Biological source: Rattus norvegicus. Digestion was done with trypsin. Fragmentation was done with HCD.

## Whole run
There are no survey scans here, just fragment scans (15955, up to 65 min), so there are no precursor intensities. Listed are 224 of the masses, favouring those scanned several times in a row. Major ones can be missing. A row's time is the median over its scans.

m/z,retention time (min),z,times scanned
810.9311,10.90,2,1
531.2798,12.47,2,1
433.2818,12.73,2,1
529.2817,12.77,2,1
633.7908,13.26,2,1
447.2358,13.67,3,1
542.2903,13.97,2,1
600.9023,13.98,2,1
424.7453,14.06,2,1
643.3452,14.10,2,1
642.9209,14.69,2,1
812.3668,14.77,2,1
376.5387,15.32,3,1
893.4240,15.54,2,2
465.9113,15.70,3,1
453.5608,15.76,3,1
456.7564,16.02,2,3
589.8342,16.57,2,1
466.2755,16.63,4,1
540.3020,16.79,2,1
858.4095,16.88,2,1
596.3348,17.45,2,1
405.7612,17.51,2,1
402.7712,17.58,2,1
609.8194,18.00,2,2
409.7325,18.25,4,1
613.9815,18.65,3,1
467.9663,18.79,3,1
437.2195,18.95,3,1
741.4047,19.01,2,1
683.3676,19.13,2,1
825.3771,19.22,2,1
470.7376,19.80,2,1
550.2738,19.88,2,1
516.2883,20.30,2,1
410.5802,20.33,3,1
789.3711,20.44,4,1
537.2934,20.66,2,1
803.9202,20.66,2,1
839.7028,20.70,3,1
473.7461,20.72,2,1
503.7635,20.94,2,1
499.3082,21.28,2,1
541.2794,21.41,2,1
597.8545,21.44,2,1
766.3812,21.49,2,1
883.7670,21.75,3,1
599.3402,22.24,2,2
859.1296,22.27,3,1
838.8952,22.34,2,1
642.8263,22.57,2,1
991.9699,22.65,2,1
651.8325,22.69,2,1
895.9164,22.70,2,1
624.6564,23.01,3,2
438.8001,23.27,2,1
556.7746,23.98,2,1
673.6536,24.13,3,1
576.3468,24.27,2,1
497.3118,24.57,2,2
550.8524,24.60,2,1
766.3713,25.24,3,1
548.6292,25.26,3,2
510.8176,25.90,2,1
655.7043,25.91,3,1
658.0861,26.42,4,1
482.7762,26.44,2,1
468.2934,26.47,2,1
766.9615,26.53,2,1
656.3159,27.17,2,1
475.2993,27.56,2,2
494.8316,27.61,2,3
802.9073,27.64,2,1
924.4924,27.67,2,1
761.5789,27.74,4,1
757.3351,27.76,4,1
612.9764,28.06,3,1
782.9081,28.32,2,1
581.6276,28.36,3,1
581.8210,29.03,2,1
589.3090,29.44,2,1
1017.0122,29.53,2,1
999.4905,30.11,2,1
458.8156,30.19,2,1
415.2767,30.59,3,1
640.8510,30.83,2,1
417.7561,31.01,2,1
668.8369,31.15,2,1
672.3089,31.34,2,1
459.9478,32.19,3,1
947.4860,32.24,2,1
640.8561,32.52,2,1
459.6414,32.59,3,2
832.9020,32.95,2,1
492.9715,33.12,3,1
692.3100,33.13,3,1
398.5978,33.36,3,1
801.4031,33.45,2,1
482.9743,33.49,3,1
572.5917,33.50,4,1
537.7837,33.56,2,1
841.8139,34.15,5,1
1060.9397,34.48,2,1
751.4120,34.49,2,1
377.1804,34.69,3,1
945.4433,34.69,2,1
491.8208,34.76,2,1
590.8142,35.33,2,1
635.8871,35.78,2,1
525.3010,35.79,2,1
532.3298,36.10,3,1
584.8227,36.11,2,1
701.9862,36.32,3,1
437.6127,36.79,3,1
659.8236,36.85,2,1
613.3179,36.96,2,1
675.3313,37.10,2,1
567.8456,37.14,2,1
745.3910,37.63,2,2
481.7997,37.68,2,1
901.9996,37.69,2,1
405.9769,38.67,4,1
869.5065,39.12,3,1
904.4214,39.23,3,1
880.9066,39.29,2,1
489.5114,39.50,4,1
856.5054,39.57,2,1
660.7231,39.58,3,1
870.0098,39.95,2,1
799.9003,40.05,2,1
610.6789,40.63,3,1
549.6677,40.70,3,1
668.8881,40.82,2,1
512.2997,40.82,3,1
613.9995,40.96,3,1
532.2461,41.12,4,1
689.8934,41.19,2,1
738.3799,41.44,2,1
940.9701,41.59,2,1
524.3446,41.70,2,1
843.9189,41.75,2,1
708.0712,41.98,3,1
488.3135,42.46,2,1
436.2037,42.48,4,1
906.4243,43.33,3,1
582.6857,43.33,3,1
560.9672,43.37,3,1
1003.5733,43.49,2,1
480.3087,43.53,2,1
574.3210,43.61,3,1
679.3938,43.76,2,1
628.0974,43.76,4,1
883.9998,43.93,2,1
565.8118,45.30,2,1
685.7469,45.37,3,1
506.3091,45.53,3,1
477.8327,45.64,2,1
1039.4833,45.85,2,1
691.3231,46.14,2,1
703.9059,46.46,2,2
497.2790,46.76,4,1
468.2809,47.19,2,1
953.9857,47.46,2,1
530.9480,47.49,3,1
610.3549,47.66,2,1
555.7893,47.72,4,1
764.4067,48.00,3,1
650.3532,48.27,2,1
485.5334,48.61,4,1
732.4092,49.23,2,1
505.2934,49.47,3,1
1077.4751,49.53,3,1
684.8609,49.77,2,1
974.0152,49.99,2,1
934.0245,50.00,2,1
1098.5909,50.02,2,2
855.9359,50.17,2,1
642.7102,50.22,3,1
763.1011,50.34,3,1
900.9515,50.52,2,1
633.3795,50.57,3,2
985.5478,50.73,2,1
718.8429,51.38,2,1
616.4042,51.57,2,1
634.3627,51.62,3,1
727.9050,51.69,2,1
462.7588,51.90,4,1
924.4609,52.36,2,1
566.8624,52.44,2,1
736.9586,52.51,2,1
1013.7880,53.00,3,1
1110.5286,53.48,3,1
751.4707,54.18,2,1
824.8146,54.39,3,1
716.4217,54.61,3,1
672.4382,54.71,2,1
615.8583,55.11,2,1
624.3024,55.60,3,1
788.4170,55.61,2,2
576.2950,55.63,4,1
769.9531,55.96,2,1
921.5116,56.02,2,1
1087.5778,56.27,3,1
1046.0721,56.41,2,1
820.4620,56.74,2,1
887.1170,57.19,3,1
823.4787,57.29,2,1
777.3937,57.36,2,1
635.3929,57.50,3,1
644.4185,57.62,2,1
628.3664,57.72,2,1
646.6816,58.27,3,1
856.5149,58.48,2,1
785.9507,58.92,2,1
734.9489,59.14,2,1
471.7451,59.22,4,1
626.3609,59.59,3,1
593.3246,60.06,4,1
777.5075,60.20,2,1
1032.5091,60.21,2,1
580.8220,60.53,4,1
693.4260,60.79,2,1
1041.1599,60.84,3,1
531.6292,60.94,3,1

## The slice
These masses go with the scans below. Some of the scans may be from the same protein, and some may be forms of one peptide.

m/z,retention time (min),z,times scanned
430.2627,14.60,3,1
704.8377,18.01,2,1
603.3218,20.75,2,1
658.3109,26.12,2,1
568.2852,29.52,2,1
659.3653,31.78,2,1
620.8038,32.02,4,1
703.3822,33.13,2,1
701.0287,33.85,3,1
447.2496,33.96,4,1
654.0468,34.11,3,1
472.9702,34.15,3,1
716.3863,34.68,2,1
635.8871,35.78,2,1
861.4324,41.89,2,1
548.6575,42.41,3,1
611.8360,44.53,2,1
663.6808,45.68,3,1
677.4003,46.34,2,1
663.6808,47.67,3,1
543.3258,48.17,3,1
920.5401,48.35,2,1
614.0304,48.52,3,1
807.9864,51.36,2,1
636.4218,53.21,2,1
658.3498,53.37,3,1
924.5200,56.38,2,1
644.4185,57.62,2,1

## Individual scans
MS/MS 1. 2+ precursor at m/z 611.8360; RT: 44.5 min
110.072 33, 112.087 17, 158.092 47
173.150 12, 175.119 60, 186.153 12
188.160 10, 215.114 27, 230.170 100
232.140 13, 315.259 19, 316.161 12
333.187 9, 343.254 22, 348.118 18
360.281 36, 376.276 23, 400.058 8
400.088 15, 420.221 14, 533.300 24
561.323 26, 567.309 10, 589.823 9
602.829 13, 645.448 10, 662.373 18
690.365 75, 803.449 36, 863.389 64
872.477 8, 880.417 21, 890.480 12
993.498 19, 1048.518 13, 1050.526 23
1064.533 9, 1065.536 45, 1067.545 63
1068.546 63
Call: (+229.16)-LW(+31.99)EISTGR
Confidence: 0.90
Next best: none found
Explained peaks: {"230.170": "whole tag", "690.365": "b3", "863.389": "y7-NH3", "175.119": "y1", "158.092": "y1-NH3", "803.449": "b4", "215.114": "y2-NH3", "561.323": "b2", "533.300": "y5", "343.254": "b1", "880.417": "y7", "315.259": "a1", "662.373": "a3", "348.118": "internal W(+31.99)E", "112.087": "immonium R-NH3", "420.221": "y4", "232.140": "y2", "602.829": "p-H2O²⁺", "316.161": "y3-NH3", "890.480": "b5", "333.187": "y3", "872.477": "b5-H2O"}

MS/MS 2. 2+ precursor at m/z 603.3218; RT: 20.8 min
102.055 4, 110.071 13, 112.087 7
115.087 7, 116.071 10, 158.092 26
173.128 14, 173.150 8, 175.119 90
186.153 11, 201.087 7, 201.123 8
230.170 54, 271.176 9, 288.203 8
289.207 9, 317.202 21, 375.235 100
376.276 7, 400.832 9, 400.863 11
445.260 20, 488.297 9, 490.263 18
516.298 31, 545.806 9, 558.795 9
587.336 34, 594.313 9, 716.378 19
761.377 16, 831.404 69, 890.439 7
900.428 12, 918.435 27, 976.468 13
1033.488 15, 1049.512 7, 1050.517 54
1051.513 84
Call: (+229.16)-SQAAEDSLR
Confidence: 0.99
Next best: none found
Explained peaks: {"375.235": "y3", "175.119": "y1", "831.404": "b6", "230.170": "whole tag", "587.336": "b4", "516.298": "b3", "918.435": "b7", "158.092": "y1-NH3", "317.202": "b1", "445.260": "b2", "716.378": "b5", "490.263": "y4", "761.377": "y7", "173.128": "internal SL-CO", "900.428": "b7-H2O", "594.313": "p-H2O²⁺", "271.176": "y2-NH3", "289.207": "a1", "201.123": "internal SL", "288.203": "y2", "112.087": "immonium R-NH3", "890.439": "a7", "201.087": "internal AE", "102.055": "immonium E"}

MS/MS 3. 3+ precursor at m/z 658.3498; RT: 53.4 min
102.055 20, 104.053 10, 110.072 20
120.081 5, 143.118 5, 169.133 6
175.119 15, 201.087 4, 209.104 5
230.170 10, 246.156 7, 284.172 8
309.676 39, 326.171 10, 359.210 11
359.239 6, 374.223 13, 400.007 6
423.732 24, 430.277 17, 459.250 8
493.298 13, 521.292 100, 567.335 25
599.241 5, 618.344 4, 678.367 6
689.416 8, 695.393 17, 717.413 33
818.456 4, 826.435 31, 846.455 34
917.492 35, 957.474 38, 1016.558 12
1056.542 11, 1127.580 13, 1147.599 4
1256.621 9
Call: (+229.16)-GSFPVEAVMMQHAIAR
Confidence: 0.99
Next best: none found
Explained peaks: {"521.292": "b3", "957.474": "y8", "917.492": "b7", "846.455": "b6", "717.413": "b5", "826.435": "y7", "567.335": "y5", "110.072": "immonium H", "102.055": "immonium E", "695.393": "y6", "430.277": "y4", "175.119": "y1", "374.223": "b2", "1127.580": "y10", "493.298": "a3", "1016.558": "b8", "1056.542": "y9", "326.171": "internal PVE", "230.170": "whole tag", "104.053": "immonium M", "1256.621": "y11", "284.172": "y5²⁺", "689.416": "a5", "246.156": "y2", "359.239": "y3", "678.367": "y6-NH3", "120.081": "immonium F", "209.104": "internal HA", "1147.599": "b9", "618.344": "b4", "818.456": "a6", "201.087": "internal EA"}

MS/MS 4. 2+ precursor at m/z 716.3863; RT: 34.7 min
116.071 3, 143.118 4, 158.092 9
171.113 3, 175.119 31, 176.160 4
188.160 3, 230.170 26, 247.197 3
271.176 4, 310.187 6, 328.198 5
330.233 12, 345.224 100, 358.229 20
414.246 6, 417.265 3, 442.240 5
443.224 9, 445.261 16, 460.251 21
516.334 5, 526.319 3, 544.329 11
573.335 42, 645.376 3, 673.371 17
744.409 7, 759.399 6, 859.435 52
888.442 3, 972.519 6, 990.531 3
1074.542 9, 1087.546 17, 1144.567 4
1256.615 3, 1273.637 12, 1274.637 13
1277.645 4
Call: (+229.16)-QSDLLDENLR
Confidence: 0.75
Next best: none found
Explained peaks: {"175.119": "y1", "230.170": "whole tag", "358.229": "b1", "673.371": "b4", "445.261": "b2", "330.233": "a1", "158.092": "y1-NH3", "1074.542": "y9", "759.399": "y6", "1144.567": "b8", "271.176": "y2-NH3", "417.265": "a2", "645.376": "a4"}

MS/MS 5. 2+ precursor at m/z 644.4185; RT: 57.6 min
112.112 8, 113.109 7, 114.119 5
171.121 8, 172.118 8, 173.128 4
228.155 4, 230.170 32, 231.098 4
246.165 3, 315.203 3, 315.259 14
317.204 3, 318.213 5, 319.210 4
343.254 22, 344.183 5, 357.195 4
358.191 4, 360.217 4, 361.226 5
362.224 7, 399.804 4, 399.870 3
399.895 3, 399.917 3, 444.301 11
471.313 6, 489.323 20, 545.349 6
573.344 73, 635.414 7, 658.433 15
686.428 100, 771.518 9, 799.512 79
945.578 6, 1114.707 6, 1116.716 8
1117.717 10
Call: (+229.16)-LTEIIP(+15.99)K(+229.16)
Confidence: 0.90
Next best: none found
Explained peaks: {"686.428": "b4", "799.512": "b5", "573.344": "b3", "230.170": "whole tag", "343.254": "b1", "489.323": "y2", "658.433": "a4", "315.259": "a1", "444.301": "b2", "771.518": "a5", "635.414": "p-H2O²⁺", "471.313": "y2-H2O", "545.349": "a3", "945.578": "y6", "344.183": "internal TEI", "231.098": "internal TE"}

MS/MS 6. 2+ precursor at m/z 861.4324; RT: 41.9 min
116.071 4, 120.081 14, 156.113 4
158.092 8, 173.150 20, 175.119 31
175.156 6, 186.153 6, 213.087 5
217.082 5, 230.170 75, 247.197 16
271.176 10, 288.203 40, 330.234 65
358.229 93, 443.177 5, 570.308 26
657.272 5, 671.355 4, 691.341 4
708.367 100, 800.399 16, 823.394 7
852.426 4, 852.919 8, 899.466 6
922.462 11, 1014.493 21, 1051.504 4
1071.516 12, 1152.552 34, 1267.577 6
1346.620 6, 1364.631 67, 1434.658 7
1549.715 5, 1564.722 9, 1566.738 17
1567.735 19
Call: (+229.16)-QPDTEVDGFSELR
Confidence: 0.99
Next best: none found
Explained peaks: {"708.367": "y6", "358.229": "b1", "230.170": "whole tag", "1364.631": "y12", "330.234": "a1", "288.203": "y2", "1152.552": "y10", "175.119": "y1", "570.308": "b3", "1014.493": "b7", "800.399": "b5", "120.081": "immonium F", "1071.516": "b8", "922.462": "y8", "271.176": "y2-NH3", "158.092": "y1-NH3", "852.919": "p-NH3²⁺", "823.394": "y7", "1434.658": "b11", "1346.620": "y12-H2O", "899.466": "b6", "1267.577": "y11", "217.082": "internal DT", "443.177": "internal PDTE", "657.272": "internal PDTEVD", "213.087": "internal PD", "852.426": "p-H2O²⁺", "671.355": "b4", "691.341": "y6-NH3", "1051.504": "y9"}

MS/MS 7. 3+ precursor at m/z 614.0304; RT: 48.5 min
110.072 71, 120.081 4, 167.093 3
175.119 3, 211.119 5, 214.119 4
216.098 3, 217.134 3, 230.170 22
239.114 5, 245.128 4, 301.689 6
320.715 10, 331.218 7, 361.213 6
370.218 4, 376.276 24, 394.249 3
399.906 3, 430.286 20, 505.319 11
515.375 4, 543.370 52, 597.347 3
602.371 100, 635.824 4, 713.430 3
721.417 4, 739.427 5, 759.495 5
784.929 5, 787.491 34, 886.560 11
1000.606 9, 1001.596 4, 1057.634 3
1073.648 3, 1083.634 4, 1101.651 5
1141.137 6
Call: (+229.16)-TVLPFVNTHPEK(+229.16)
Confidence: 0.99
Next best: none found
Explained peaks: {"602.371": "y3", "110.072": "immonium H", "543.370": "b3", "787.491": "b5", "376.276": "y1", "230.170": "whole tag", "430.286": "b2", "886.560": "b6", "505.319": "y2", "1000.606": "b7", "331.218": "b1", "301.689": "y3²⁺", "361.213": "y4-H2O²⁺", "759.495": "a5", "211.119": "internal TH-CO", "1101.651": "b8", "239.114": "internal TH", "739.427": "y4", "721.417": "y4-H2O", "1083.634": "b8-H2O", "515.375": "a3", "245.128": "internal PF", "214.119": "internal VN", "120.081": "immonium F", "370.218": "y4²⁺", "216.098": "internal NT", "217.134": "internal PF-CO"}

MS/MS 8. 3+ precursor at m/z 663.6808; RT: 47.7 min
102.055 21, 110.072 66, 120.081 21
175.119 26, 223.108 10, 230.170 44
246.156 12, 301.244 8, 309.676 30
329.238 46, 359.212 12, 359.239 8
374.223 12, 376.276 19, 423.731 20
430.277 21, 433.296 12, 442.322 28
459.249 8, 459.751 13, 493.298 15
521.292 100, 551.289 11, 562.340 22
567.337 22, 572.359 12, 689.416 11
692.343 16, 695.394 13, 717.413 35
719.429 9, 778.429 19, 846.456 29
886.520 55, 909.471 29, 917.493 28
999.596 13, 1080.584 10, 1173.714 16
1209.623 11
Call: (+229.16)-GSFPVEAVMM(+15.99)QHAIAR
Confidence: 0.50
Next best: (+229.16)-GSFPVEAVM(+15.99)MQHAIAR (confidence 0.50)
Explained peaks for the first candidate: {"521.292": "b3", "110.072": "immonium H", "230.170": "whole tag", "717.413": "b5", "846.456": "b6", "909.471": "y8-CH4SO", "917.493": "b7", "175.119": "y1", "567.337": "y5", "102.055": "immonium E", "120.081": "immonium F", "430.277": "y4", "778.429": "y7-CH4SO", "493.298": "a3", "695.394": "y6", "374.223": "b2", "246.156": "y2", "689.416": "a5", "359.239": "y3"}

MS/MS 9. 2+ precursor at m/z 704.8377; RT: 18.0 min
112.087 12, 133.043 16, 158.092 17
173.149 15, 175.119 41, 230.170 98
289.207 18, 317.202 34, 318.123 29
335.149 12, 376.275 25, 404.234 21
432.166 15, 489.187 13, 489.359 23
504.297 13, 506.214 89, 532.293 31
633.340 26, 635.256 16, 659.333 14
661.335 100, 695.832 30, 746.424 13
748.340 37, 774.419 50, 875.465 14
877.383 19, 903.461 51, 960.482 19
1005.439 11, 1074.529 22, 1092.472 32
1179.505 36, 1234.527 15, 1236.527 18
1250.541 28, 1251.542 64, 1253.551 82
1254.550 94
Call: (+229.16)-SSQELEGNC(+57.02)R
Confidence: 0.99
Next best: none found
Explained peaks: {"661.335": "b4", "230.170": "whole tag", "506.214": "y4", "903.461": "b6", "774.419": "b5", "175.119": "y1", "748.340": "y6", "317.202": "b1", "1092.472": "y9", "532.293": "b3", "695.832": "p-H2O²⁺", "318.123": "y2-NH3", "633.340": "a4", "1074.529": "b8", "404.234": "b2", "960.482": "b7", "877.383": "y7", "289.207": "a1", "158.092": "y1-NH3", "133.043": "immonium C(cam)", "635.256": "y5", "432.166": "y3-NH3", "875.465": "a6", "489.187": "y4-NH3", "504.297": "a3", "746.424": "a5", "335.149": "y2", "112.087": "immonium R-NH3", "1005.439": "y8"}

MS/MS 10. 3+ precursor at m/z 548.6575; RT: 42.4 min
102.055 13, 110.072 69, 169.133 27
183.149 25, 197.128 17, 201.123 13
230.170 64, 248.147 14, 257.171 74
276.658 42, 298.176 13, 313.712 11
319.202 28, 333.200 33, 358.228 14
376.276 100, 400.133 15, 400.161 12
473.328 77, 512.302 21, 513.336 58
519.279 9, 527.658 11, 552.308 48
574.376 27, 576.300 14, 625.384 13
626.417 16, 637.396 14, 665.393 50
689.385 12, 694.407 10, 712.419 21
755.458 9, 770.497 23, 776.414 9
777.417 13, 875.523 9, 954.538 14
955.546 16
Call: (+229.16)-M(+15.99)AAGISLELHK(+229.16)
Confidence: 0.99
Next best: none found
Explained peaks: {"376.276": "y1", "257.171": "y2²⁺", "110.072": "immonium H", "230.170": "whole tag", "513.336": "y2", "712.419": "b6-CH4SO", "512.302": "b4-CH4SO", "955.546": "b8-CH4SO M+1", "626.417": "y3", "954.538": "b8-CH4SO", "576.300": "b4", "102.055": "immonium E", "625.384": "b5-CH4SO", "689.385": "b5", "313.712": "y3²⁺", "755.458": "y4", "519.279": "b3", "776.414": "b6"}

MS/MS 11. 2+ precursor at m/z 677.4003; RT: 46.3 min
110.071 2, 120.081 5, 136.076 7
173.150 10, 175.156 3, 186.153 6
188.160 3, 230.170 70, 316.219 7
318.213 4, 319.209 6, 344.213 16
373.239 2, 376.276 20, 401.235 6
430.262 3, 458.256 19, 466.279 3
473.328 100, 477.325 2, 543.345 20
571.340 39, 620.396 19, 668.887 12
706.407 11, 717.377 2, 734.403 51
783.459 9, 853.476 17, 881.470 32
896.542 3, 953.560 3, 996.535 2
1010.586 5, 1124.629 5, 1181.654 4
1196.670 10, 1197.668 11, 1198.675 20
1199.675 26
Call: (+229.16)-NGGLYFPK(+229.16)
Confidence: 0.99
Next best: none found
Explained peaks: {"473.328": "y2", "230.170": "whole tag", "734.403": "b5", "571.340": "b4", "881.470": "b6", "376.276": "y1", "543.345": "a4", "620.396": "y3", "458.256": "b3", "853.476": "a6", "344.213": "b1", "668.887": "p-NH3²⁺", "706.407": "a5", "783.459": "y4", "136.076": "immonium Y", "316.219": "a1", "401.235": "b2", "1010.586": "y7", "120.081": "immonium F", "430.262": "a3", "953.560": "y6", "896.542": "y5", "717.377": "b5-NH3", "373.239": "a2"}

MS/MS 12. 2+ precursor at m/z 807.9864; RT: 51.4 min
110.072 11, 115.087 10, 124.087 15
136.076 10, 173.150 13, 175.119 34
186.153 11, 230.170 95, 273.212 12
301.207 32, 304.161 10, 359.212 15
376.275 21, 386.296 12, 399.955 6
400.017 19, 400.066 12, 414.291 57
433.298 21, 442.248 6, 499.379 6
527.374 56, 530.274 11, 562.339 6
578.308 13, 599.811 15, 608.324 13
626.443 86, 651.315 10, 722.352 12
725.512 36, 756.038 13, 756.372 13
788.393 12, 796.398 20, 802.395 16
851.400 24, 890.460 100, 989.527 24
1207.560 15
Call: (+229.16)-ALIVVPC(+57.02)AEGK(+229.16)
Confidence: 0.99
Next best: none found
Explained peaks: {"890.460": "y6", "230.170": "whole tag", "626.443": "b4", "414.291": "b2", "527.374": "b3", "725.512": "b5", "301.207": "b1", "989.527": "y7", "433.298": "y2", "376.275": "y1", "386.296": "a2", "273.212": "a1", "562.339": "y3", "499.379": "a3"}

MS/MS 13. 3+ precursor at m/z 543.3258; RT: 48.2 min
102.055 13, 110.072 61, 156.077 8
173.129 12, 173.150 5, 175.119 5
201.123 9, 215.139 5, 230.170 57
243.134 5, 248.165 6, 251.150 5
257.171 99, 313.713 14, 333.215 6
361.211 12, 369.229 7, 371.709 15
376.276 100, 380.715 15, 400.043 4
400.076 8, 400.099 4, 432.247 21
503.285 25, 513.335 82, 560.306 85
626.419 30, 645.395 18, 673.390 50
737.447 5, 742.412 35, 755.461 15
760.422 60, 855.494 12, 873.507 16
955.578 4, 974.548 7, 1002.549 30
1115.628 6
Compared with scan 10, the neutral mass is about 16.00 Da lighter. The peaks in common include scan 10's y1, y2, y2²⁺, y3, y3²⁺ and y4. Moved by the same mass: scan 10's b3 to 503.285, b4 to 560.306, b5 to 673.390, b6 to 760.422.
Call: (+229.16)-MAAGISLELHK(+229.16)
Confidence: 0.99
Next best: none found
Explained peaks: {"376.276": "y1", "257.171": "y2²⁺", "560.306": "b4", "513.335": "y2", "110.072": "immonium H", "760.422": "b6", "230.170": "whole tag", "673.390": "b5", "742.412": "b6-H2O", "626.419": "y3", "1002.549": "b8", "503.285": "b3", "432.247": "b2", "645.395": "a5", "873.507": "b7", "755.461": "y4", "313.713": "y3²⁺", "102.055": "immonium E", "361.211": "b1", "855.494": "b7-H2O", "173.129": "internal IS-CO", "201.123": "internal IS", "974.548": "a8", "369.229": "y4-H2O²⁺", "1115.628": "b9", "333.215": "a1", "215.139": "internal LE-CO", "251.150": "internal LH", "243.134": "internal LE", "737.447": "y4-H2O", "955.578": "y6"}

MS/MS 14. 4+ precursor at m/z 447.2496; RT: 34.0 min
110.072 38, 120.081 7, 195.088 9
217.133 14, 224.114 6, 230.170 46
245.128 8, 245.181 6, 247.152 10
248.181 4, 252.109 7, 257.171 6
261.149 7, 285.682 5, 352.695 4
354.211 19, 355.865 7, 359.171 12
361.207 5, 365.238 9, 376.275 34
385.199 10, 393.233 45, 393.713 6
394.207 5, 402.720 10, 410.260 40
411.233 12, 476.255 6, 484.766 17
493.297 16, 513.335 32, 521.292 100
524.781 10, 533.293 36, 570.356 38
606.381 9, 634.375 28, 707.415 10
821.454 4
Call: (+229.16)-YQLSPFNHGHK(+229.16)
Confidence: 0.99
Next best: none found
Explained peaks: {"521.292": "b2", "230.170": "whole tag", "393.233": "b1", "570.356": "y3", "110.072": "immonium H", "533.293": "y7²⁺", "376.275": "y1", "513.335": "y2", "634.375": "b3", "354.211": "y4²⁺", "484.766": "y6²⁺", "493.297": "a2", "217.133": "internal PF-CO", "411.233": "y5²⁺", "359.171": "internal PFN", "402.720": "y5-NH3²⁺", "524.781": "y7-NH3²⁺", "707.415": "y4", "365.238": "a1", "195.088": "internal HG", "606.381": "a3", "245.128": "internal PF", "120.081": "immonium F", "355.865": "y7³⁺", "252.109": "internal NH", "476.255": "y6-NH3²⁺", "224.114": "internal NH-CO", "257.171": "y2²⁺", "285.682": "y3²⁺", "821.454": "y5"}

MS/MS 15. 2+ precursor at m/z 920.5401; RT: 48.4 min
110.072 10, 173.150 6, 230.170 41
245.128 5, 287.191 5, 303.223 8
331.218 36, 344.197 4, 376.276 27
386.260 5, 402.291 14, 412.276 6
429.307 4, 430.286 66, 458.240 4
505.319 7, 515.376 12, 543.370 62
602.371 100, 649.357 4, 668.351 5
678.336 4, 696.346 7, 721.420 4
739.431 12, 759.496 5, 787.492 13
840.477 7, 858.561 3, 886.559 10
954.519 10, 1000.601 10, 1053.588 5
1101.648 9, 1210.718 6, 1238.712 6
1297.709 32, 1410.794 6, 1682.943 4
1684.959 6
The same neutral mass as scan 7, in a different charge state and at about the same time. Recurring here: scan 7's b5, b6, b7, b8, y1, y2, y3 and y4.
Call: (+229.16)-TVLPFVNTHPEK(+229.16)
Confidence: 0.99
Next best: none found
Explained peaks: {"602.371": "y3", "430.286": "b2", "543.370": "b3", "230.170": "whole tag", "331.218": "b1", "1297.709": "y9", "376.276": "y1", "402.291": "a2", "787.492": "b5", "515.376": "a3", "739.431": "y4", "110.072": "immonium H", "954.519": "y6", "1000.601": "b7", "886.559": "b6", "1101.648": "b8", "303.223": "a1", "696.346": "internal PFVNTH", "840.477": "y5", "505.319": "y2", "1410.794": "y10", "1238.712": "b9", "412.276": "b2-H2O", "1210.718": "a9", "245.128": "internal PF", "1053.588": "y7", "759.496": "a5", "649.357": "y9²⁺", "721.420": "y4-H2O", "458.240": "internal PFVN", "344.197": "internal PFV", "858.561": "a6"}

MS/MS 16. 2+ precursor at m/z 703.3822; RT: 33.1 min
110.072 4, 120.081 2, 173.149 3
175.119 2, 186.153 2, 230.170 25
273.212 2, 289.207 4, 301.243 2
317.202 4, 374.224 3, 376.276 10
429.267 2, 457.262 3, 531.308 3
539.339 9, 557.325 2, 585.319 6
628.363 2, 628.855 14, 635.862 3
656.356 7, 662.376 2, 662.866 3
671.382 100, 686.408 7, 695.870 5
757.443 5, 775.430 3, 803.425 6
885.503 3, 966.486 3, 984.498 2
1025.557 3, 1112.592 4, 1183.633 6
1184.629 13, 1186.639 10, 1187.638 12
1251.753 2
Call: (+229.16)-SGM(+15.99)QAFYK(+229.16)
Confidence: 0.99
Next best: none found
Explained peaks: {"671.382": "p-CH4SO²⁺", "230.170": "whole tag", "376.276": "y1", "539.339": "y2", "656.356": "b5-CH4SO", "686.408": "y3", "803.425": "b6-CH4SO", "585.319": "b4-CH4SO", "757.443": "y4", "317.202": "b1", "289.207": "a1", "457.262": "b3-CH4SO", "374.224": "b2", "885.503": "y5", "966.486": "b7-CH4SO", "1025.557": "y7-CH4SO", "120.081": "immonium F"}

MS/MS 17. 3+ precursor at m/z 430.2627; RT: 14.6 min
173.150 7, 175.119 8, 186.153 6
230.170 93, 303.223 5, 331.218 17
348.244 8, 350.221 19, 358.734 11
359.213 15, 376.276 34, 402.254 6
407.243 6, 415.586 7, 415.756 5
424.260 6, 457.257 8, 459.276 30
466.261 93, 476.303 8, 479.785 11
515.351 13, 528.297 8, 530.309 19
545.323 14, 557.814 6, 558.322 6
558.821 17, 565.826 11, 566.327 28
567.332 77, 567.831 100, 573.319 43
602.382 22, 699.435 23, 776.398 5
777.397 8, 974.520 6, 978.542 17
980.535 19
Call: (+229.16)-TQNPSRK(+229.16)
Confidence: 0.98
Next best: none found
Explained peaks: {"230.170": "whole tag", "573.319": "b3", "376.276": "y1", "459.276": "b2", "699.435": "y4-NH3", "602.382": "y3-NH3", "350.221": "y4-NH3²⁺", "331.218": "b1", "545.323": "a3", "515.351": "y2-NH3", "479.785": "y6²⁺", "358.734": "y4²⁺", "457.257": "b6²⁺", "424.260": "p-H2O³⁺", "407.243": "y5-NH3²⁺", "303.223": "a1", "415.756": "y5²⁺"}

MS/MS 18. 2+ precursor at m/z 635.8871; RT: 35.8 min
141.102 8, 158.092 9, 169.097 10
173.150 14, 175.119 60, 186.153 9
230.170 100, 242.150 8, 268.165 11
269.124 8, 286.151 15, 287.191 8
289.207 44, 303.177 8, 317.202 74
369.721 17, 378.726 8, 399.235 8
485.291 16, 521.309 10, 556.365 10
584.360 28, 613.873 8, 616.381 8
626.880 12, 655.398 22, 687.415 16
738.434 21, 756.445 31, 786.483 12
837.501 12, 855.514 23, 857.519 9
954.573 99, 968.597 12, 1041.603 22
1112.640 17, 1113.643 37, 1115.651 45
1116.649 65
Call: (+229.16)-SPAVATVIQR
Confidence: 0.99
Next best: none found
Explained peaks: {"230.170": "whole tag", "954.573": "y9", "317.202": "b1", "175.119": "y1", "289.207": "a1", "756.445": "b6", "584.360": "b4", "855.514": "b7", "655.398": "b5", "738.434": "b6-H2O", "687.415": "y6", "485.291": "b3", "286.151": "y2-NH3", "626.880": "p-H2O²⁺", "837.501": "b7-H2O", "786.483": "y7", "968.597": "b8", "268.165": "internal PAV", "169.097": "internal PA", "556.365": "a4", "857.519": "y8", "158.092": "y1-NH3", "616.381": "y5", "242.150": "internal IQ", "303.177": "y2", "141.102": "internal PA-CO", "399.235": "y3-NH3"}

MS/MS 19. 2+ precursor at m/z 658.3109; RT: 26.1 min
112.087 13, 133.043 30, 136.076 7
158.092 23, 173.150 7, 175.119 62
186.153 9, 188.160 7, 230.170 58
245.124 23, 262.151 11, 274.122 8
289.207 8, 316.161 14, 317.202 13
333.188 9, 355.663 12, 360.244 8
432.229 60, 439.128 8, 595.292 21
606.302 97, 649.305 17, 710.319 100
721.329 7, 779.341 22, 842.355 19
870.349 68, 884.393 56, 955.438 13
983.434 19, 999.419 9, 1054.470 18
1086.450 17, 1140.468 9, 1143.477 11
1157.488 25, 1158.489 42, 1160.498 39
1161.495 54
Call: (+229.16)-SDYDC(+57.02)IASR
Confidence: 0.99
Next best: none found
Explained peaks: {"710.319": "b4", "606.302": "y5", "870.349": "b5", "175.119": "y1", "432.229": "b2", "230.170": "whole tag", "884.393": "y7", "133.043": "immonium C(cam)", "158.092": "y1-NH3", "245.124": "y2-NH3", "595.292": "b3", "983.434": "b6", "842.355": "a5", "1054.470": "b7", "649.305": "p-H2O²⁺", "316.161": "y3-NH3", "955.438": "a6", "317.202": "b1", "112.087": "immonium R-NH3", "262.151": "y2", "333.188": "y3", "999.419": "y8", "439.128": "internal YDC(+57.02)", "274.122": "internal C(+57.02)I", "289.207": "a1", "721.329": "y6", "136.076": "immonium Y"}

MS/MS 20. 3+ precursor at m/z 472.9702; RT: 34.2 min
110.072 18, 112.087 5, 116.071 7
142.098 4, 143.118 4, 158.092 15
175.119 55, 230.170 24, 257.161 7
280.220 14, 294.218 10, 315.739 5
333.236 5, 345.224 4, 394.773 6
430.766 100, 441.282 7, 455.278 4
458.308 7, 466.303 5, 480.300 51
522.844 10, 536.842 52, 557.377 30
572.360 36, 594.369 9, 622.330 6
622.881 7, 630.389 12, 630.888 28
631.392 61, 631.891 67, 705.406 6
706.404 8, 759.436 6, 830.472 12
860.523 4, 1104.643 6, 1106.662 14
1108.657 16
Call: (+229.16)-K(+229.16)ASDVLAVR
Confidence: 0.99
Next best: none found
Explained peaks: {"430.766": "b4²⁺", "175.119": "y1", "536.842": "b6²⁺", "480.300": "b5²⁺", "572.360": "b7²⁺", "557.377": "y5", "230.170": "whole tag", "158.092": "y1-NH3", "830.472": "y8", "294.218": "b1²⁺", "257.161": "y2-NH3", "441.282": "y4-NH3", "458.308": "y4", "759.436": "y7", "112.087": "immonium R-NH3", "345.224": "y3", "860.523": "b4"}

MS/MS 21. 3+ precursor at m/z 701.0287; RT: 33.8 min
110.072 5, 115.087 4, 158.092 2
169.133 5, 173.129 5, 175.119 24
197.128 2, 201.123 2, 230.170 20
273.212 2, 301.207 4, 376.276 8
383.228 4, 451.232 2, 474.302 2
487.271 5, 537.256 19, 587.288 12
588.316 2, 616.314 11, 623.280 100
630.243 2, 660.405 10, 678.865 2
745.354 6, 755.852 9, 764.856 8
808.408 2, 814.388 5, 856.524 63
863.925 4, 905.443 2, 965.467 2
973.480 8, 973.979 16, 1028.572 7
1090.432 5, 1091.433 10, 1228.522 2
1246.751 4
Call: (+229.16)-AGEEERGDGDPVSVVTVR
Confidence: 0.99
Next best: none found
Explained peaks: {"623.280": "b10²⁺", "856.524": "y8", "175.119": "y1", "230.170": "whole tag", "537.256": "b8²⁺", "616.314": "b4", "660.405": "y6", "755.852": "b13-H2O²⁺", "764.856": "b13²⁺", "1028.572": "y10", "745.354": "b5", "814.388": "b14²⁺", "487.271": "b3", "169.133": "internal PV-CO", "173.129": "internal VT-CO", "301.207": "b1", "383.228": "internal PVSV", "863.925": "b15²⁺", "588.316": "a4", "158.092": "y1-NH3", "905.443": "b16-H2O²⁺", "678.865": "y13²⁺", "201.123": "internal VT", "1228.522": "b10-NH3", "474.302": "y4", "273.212": "a1", "197.128": "internal PV", "451.232": "b6²⁺"}

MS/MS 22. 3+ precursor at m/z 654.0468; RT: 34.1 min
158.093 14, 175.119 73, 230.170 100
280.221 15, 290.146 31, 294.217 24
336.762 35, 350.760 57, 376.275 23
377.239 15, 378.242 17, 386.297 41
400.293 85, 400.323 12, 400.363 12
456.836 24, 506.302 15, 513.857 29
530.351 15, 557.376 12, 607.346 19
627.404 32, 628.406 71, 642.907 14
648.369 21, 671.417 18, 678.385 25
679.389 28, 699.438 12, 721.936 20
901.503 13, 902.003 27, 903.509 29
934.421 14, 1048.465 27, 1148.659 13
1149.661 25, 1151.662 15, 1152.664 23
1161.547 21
Call: (+229.16)-K(+229.16)LVINSGNGTVEDR
Confidence: 0.99
Next best: none found
Explained peaks: {"230.170": "whole tag", "400.293": "b3²⁺", "175.119": "y1", "350.760": "b2²⁺", "290.146": "y2", "513.857": "b5²⁺", "1048.465": "y10", "456.836": "b4²⁺", "294.217": "b1²⁺", "1161.547": "y11", "648.369": "p-NH3³⁺", "721.936": "b10²⁺", "671.417": "b9²⁺", "934.421": "y9", "642.907": "b8²⁺", "158.093": "y1-NH3", "557.376": "b6²⁺"}

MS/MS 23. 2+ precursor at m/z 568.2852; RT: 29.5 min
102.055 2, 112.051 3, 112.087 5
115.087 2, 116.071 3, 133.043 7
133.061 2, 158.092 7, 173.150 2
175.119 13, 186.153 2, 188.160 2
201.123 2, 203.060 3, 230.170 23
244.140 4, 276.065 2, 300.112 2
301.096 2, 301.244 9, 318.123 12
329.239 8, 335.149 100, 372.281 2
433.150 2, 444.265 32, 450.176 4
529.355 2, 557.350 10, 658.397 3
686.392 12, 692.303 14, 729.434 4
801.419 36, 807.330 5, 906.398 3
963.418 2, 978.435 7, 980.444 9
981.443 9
Call: (+229.16)-VDIEDC(+57.02)R
Confidence: 0.99
Next best: none found
Explained peaks: {"335.149": "y2", "801.419": "b5", "444.265": "b2", "230.170": "whole tag", "692.303": "y5", "175.119": "y1", "686.392": "b4", "318.123": "y2-NH3", "557.350": "b3", "301.244": "a1", "329.239": "b1", "133.043": "immonium C(cam)", "158.092": "y1-NH3", "807.330": "y6", "112.087": "immonium R-NH3", "450.176": "y3", "658.397": "a4", "433.150": "y3-NH3", "529.355": "a3", "102.055": "immonium E", "276.065": "internal DC(+57.02)"}

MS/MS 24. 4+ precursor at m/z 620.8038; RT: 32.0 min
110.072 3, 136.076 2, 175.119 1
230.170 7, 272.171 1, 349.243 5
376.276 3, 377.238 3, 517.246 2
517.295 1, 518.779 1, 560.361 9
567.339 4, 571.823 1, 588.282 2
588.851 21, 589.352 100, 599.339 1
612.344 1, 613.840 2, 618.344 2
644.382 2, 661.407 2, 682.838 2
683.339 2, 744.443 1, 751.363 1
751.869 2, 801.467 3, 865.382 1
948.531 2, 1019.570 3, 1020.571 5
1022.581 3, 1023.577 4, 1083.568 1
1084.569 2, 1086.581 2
Call: (+229.16)-DGN(+0.98)AYNIHVDDDREC(+57.02)VK(+229.16) at M+1
Confidence: 0.55
Next best: none found
Explained peaks: {"230.170": "whole tag", "110.072": "immonium H", "376.276": "y1", "618.344": "y3-NH3", "683.339": "y9²⁺ M+1", "751.869": "y10²⁺ M+1", "588.282": "b4", "136.076": "immonium Y", "682.838": "y9²⁺", "517.246": "b3", "865.382": "b6", "751.363": "y10²⁺"}

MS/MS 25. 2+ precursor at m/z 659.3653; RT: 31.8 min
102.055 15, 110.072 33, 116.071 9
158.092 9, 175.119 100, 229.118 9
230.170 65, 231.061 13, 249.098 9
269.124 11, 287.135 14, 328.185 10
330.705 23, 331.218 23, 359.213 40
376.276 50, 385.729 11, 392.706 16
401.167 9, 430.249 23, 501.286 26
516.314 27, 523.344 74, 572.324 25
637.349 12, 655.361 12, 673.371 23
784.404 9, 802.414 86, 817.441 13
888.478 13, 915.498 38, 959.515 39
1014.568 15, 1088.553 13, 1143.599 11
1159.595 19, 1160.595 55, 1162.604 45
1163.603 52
Call: (+229.16)-EAAATEIVER
Confidence: 0.99
Next best: none found
Explained peaks: {"175.119": "y1", "802.414": "b6", "230.170": "whole tag", "359.213": "b1", "959.515": "y9", "915.498": "b7", "516.314": "y4", "501.286": "b3", "572.324": "b4", "331.218": "a1", "673.371": "b5", "430.249": "b2", "102.055": "immonium E", "1014.568": "b8", "287.135": "y2-NH3", "888.478": "y8", "817.441": "y7", "655.361": "b5-H2O", "1143.599": "b9", "784.404": "b6-H2O", "158.092": "y1-NH3", "229.118": "internal VE"}

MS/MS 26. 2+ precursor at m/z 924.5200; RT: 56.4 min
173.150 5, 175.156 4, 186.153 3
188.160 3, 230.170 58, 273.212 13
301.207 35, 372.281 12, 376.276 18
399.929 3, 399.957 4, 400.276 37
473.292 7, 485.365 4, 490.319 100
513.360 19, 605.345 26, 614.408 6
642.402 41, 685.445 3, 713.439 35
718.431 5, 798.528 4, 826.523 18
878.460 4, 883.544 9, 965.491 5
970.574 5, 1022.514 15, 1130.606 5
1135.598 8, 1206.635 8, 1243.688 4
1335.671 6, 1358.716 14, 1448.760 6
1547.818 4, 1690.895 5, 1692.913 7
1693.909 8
Call: (+229.16)-AVLEALGSC(+57.02)LN(+0.98)NK(+229.16)
Confidence: 0.99
Next best: none found
Explained peaks: {"490.319": "y2", "230.170": "whole tag", "642.402": "b4", "400.276": "b2", "301.207": "b1", "713.439": "b5", "605.345": "y3", "513.360": "b3", "826.523": "b6", "376.276": "y1", "1022.514": "y7", "1358.716": "b11", "273.212": "a1", "372.281": "a2", "883.544": "b7", "1135.598": "y8", "1206.635": "y9", "473.292": "y2-NH3", "1448.760": "y11", "614.408": "a4", "1335.671": "y10", "965.491": "y6", "1130.606": "b9", "718.431": "y4", "970.574": "b8", "1547.818": "y12", "485.365": "a3", "1243.688": "b10", "878.460": "y5", "798.528": "a6", "685.445": "a5"}

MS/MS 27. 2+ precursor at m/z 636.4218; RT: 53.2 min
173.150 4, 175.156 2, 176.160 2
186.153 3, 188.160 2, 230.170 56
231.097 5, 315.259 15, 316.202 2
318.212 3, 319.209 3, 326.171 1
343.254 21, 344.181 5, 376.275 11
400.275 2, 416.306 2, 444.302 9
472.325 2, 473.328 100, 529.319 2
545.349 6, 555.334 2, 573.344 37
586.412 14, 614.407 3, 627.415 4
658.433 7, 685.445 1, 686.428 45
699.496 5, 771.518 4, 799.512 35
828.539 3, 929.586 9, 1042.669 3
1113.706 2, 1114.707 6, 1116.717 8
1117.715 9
Compared with scan 5, the neutral mass is about 15.99 Da lighter. Recurring here: that scan's b1, b2, b3, b4 and b5. Moved by the same mass: scan 5's y2 to 473.328, y6 to 929.586.
Call: (+229.16)-LTEIIPK(+229.16)
Confidence: 0.99
Next best: none found
Explained peaks: {"473.328": "y2", "230.170": "whole tag", "686.428": "b4", "573.344": "b3", "799.512": "b5", "343.254": "b1", "315.259": "a1", "586.412": "y3", "376.275": "y1", "444.302": "b2", "929.586": "y6", "658.433": "a4", "545.349": "a3", "344.181": "internal TEI", "699.496": "y4", "231.097": "internal TE", "771.518": "a5", "627.415": "p-H2O²⁺", "828.539": "y5", "555.334": "b3-H2O", "416.306": "a2", "326.171": "internal TEI-H2O"}

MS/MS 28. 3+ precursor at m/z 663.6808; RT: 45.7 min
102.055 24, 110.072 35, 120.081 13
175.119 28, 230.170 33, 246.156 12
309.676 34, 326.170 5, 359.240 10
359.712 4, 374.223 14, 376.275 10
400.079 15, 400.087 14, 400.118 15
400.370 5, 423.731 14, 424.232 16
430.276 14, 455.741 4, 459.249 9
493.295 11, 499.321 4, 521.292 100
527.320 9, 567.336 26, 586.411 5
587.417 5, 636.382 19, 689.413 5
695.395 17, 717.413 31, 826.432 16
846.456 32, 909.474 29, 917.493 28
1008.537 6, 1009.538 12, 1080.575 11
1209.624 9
Compared with scan 3, this peptide measures about 15.99 Da heavier. Shared peaks include scan 3's b7, y1, y2, y3, y4, y5, y6 and y7.
Call: (+229.16)-GSFPVEAVM(+15.99)MQHAIAR
Confidence: 0.95
Next best: none found
Explained peaks: {"521.292": "b3", "110.072": "immonium H", "230.170": "whole tag", "846.456": "b6", "717.413": "b5", "909.474": "y8-CH4SO", "175.119": "y1", "917.493": "b7", "567.336": "y5", "102.055": "immonium E", "695.395": "y6", "826.432": "y7", "430.276": "y4", "374.223": "b2", "120.081": "immonium F", "246.156": "y2", "493.295": "a3", "359.240": "y3", "1008.537": "y9-CH4SO", "689.413": "a5", "326.170": "internal PVE"}

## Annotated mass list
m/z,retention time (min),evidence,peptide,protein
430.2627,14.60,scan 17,(+229.16)-TQNPSRK(+229.16),Parp1
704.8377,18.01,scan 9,(+229.16)-SSQELEGNC(+57.02)R,Itgb2
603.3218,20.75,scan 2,(+229.16)-SQAAEDSLR,Fhod1
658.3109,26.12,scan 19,(+229.16)-SDYDC(+57.02)IASR,Ddx3y
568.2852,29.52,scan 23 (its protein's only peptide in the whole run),(+229.16)-VDIEDC(+57.02)R,Ifi35 (rests on one peptide)
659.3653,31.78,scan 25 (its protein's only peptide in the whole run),(+229.16)-EAAATEIVER,Pars2 (rests on one peptide)
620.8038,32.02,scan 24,(+229.16)-DGN(+0.98)AYNIHVDDDREC(+57.02)VK(+229.16) at M+1 (uncertain),"Itgb2, if the peptide is right"
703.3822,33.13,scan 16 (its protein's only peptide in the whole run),(+229.16)-SGM(+15.99)QAFYK(+229.16),Heph (rests on one peptide)
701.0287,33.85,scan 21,(+229.16)-AGEEERGDGDPVSVVTVR,Fhod1
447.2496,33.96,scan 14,(+229.16)-YQLSPFNHGHK(+229.16),Aldh4a1
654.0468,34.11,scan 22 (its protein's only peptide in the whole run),(+229.16)-K(+229.16)LVINSGNGTVEDR,Cd44 (rests on one peptide)
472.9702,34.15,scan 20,(+229.16)-K(+229.16)ASDVLAVR,Pklr
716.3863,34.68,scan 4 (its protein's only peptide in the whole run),(+229.16)-QSDLLDENLR (uncertain),"Ccdc178, if the peptide is right (rests on one peptide)"
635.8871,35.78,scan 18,(+229.16)-SPAVATVIQR,Eif4g3
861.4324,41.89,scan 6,(+229.16)-QPDTEVDGFSELR,Parp1
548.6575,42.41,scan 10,(+229.16)-M(+15.99)AAGISLELHK(+229.16),Scpep1
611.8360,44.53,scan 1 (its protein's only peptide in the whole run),(+229.16)-LW(+31.99)EISTGR,Cstf1 (rests on one peptide)
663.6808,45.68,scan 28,(+229.16)-GSFPVEAVM(+15.99)MQHAIAR,Pklr
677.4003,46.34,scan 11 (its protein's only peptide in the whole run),(+229.16)-NGGLYFPK(+229.16),Gatm (rests on one peptide)
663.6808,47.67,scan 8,(+229.16)-GSFPVEAVMM(+15.99)QHAIAR (site uncertain),Pklr
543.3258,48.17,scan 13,(+229.16)-MAAGISLELHK(+229.16),Scpep1
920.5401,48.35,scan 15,(+229.16)-TVLPFVNTHPEK(+229.16),Itgb2
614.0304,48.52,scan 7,(+229.16)-TVLPFVNTHPEK(+229.16),Itgb2
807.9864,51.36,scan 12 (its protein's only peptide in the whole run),(+229.16)-ALIVVPC(+57.02)AEGK(+229.16),Srek1 (rests on one peptide)
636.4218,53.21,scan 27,(+229.16)-LTEIIPK(+229.16),Itgb2
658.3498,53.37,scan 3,(+229.16)-GSFPVEAVMMQHAIAR,Pklr
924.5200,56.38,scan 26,(+229.16)-AVLEALGSC(+57.02)LN(+0.98)NK(+229.16),Shmt1
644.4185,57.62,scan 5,(+229.16)-LTEIIP(+15.99)K(+229.16),Itgb2

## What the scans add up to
- Scans 2 and 21: 2 peptides of Formin homology 2 domain containing 1 (Fhod1, A0A0G2JZ38). These scans cover residues 2-19 and 921-929 of its 1180 residues.
- Scans 3, 8, 20 and 28: 2 peptides of Pyruvate kinase PKLR (Pklr, P12928). These scans cover residues 290-298 and 411-426 of its 574 residues.
- Scans 5, 7, 9, 15 and 27: 3 peptides of Integrin beta (Itgb2, A0A9K3Y824). These scans cover residues 175-186, 333-339 and 489-498 of its 768 residues. Scan 24 may belong here too.
- Scans 6 and 17: 2 peptides of Poly [ADP-ribose] polymerase 1 (Parp1, P27008). These scans cover residues 66-78 and 326-332 of its 1014 residues.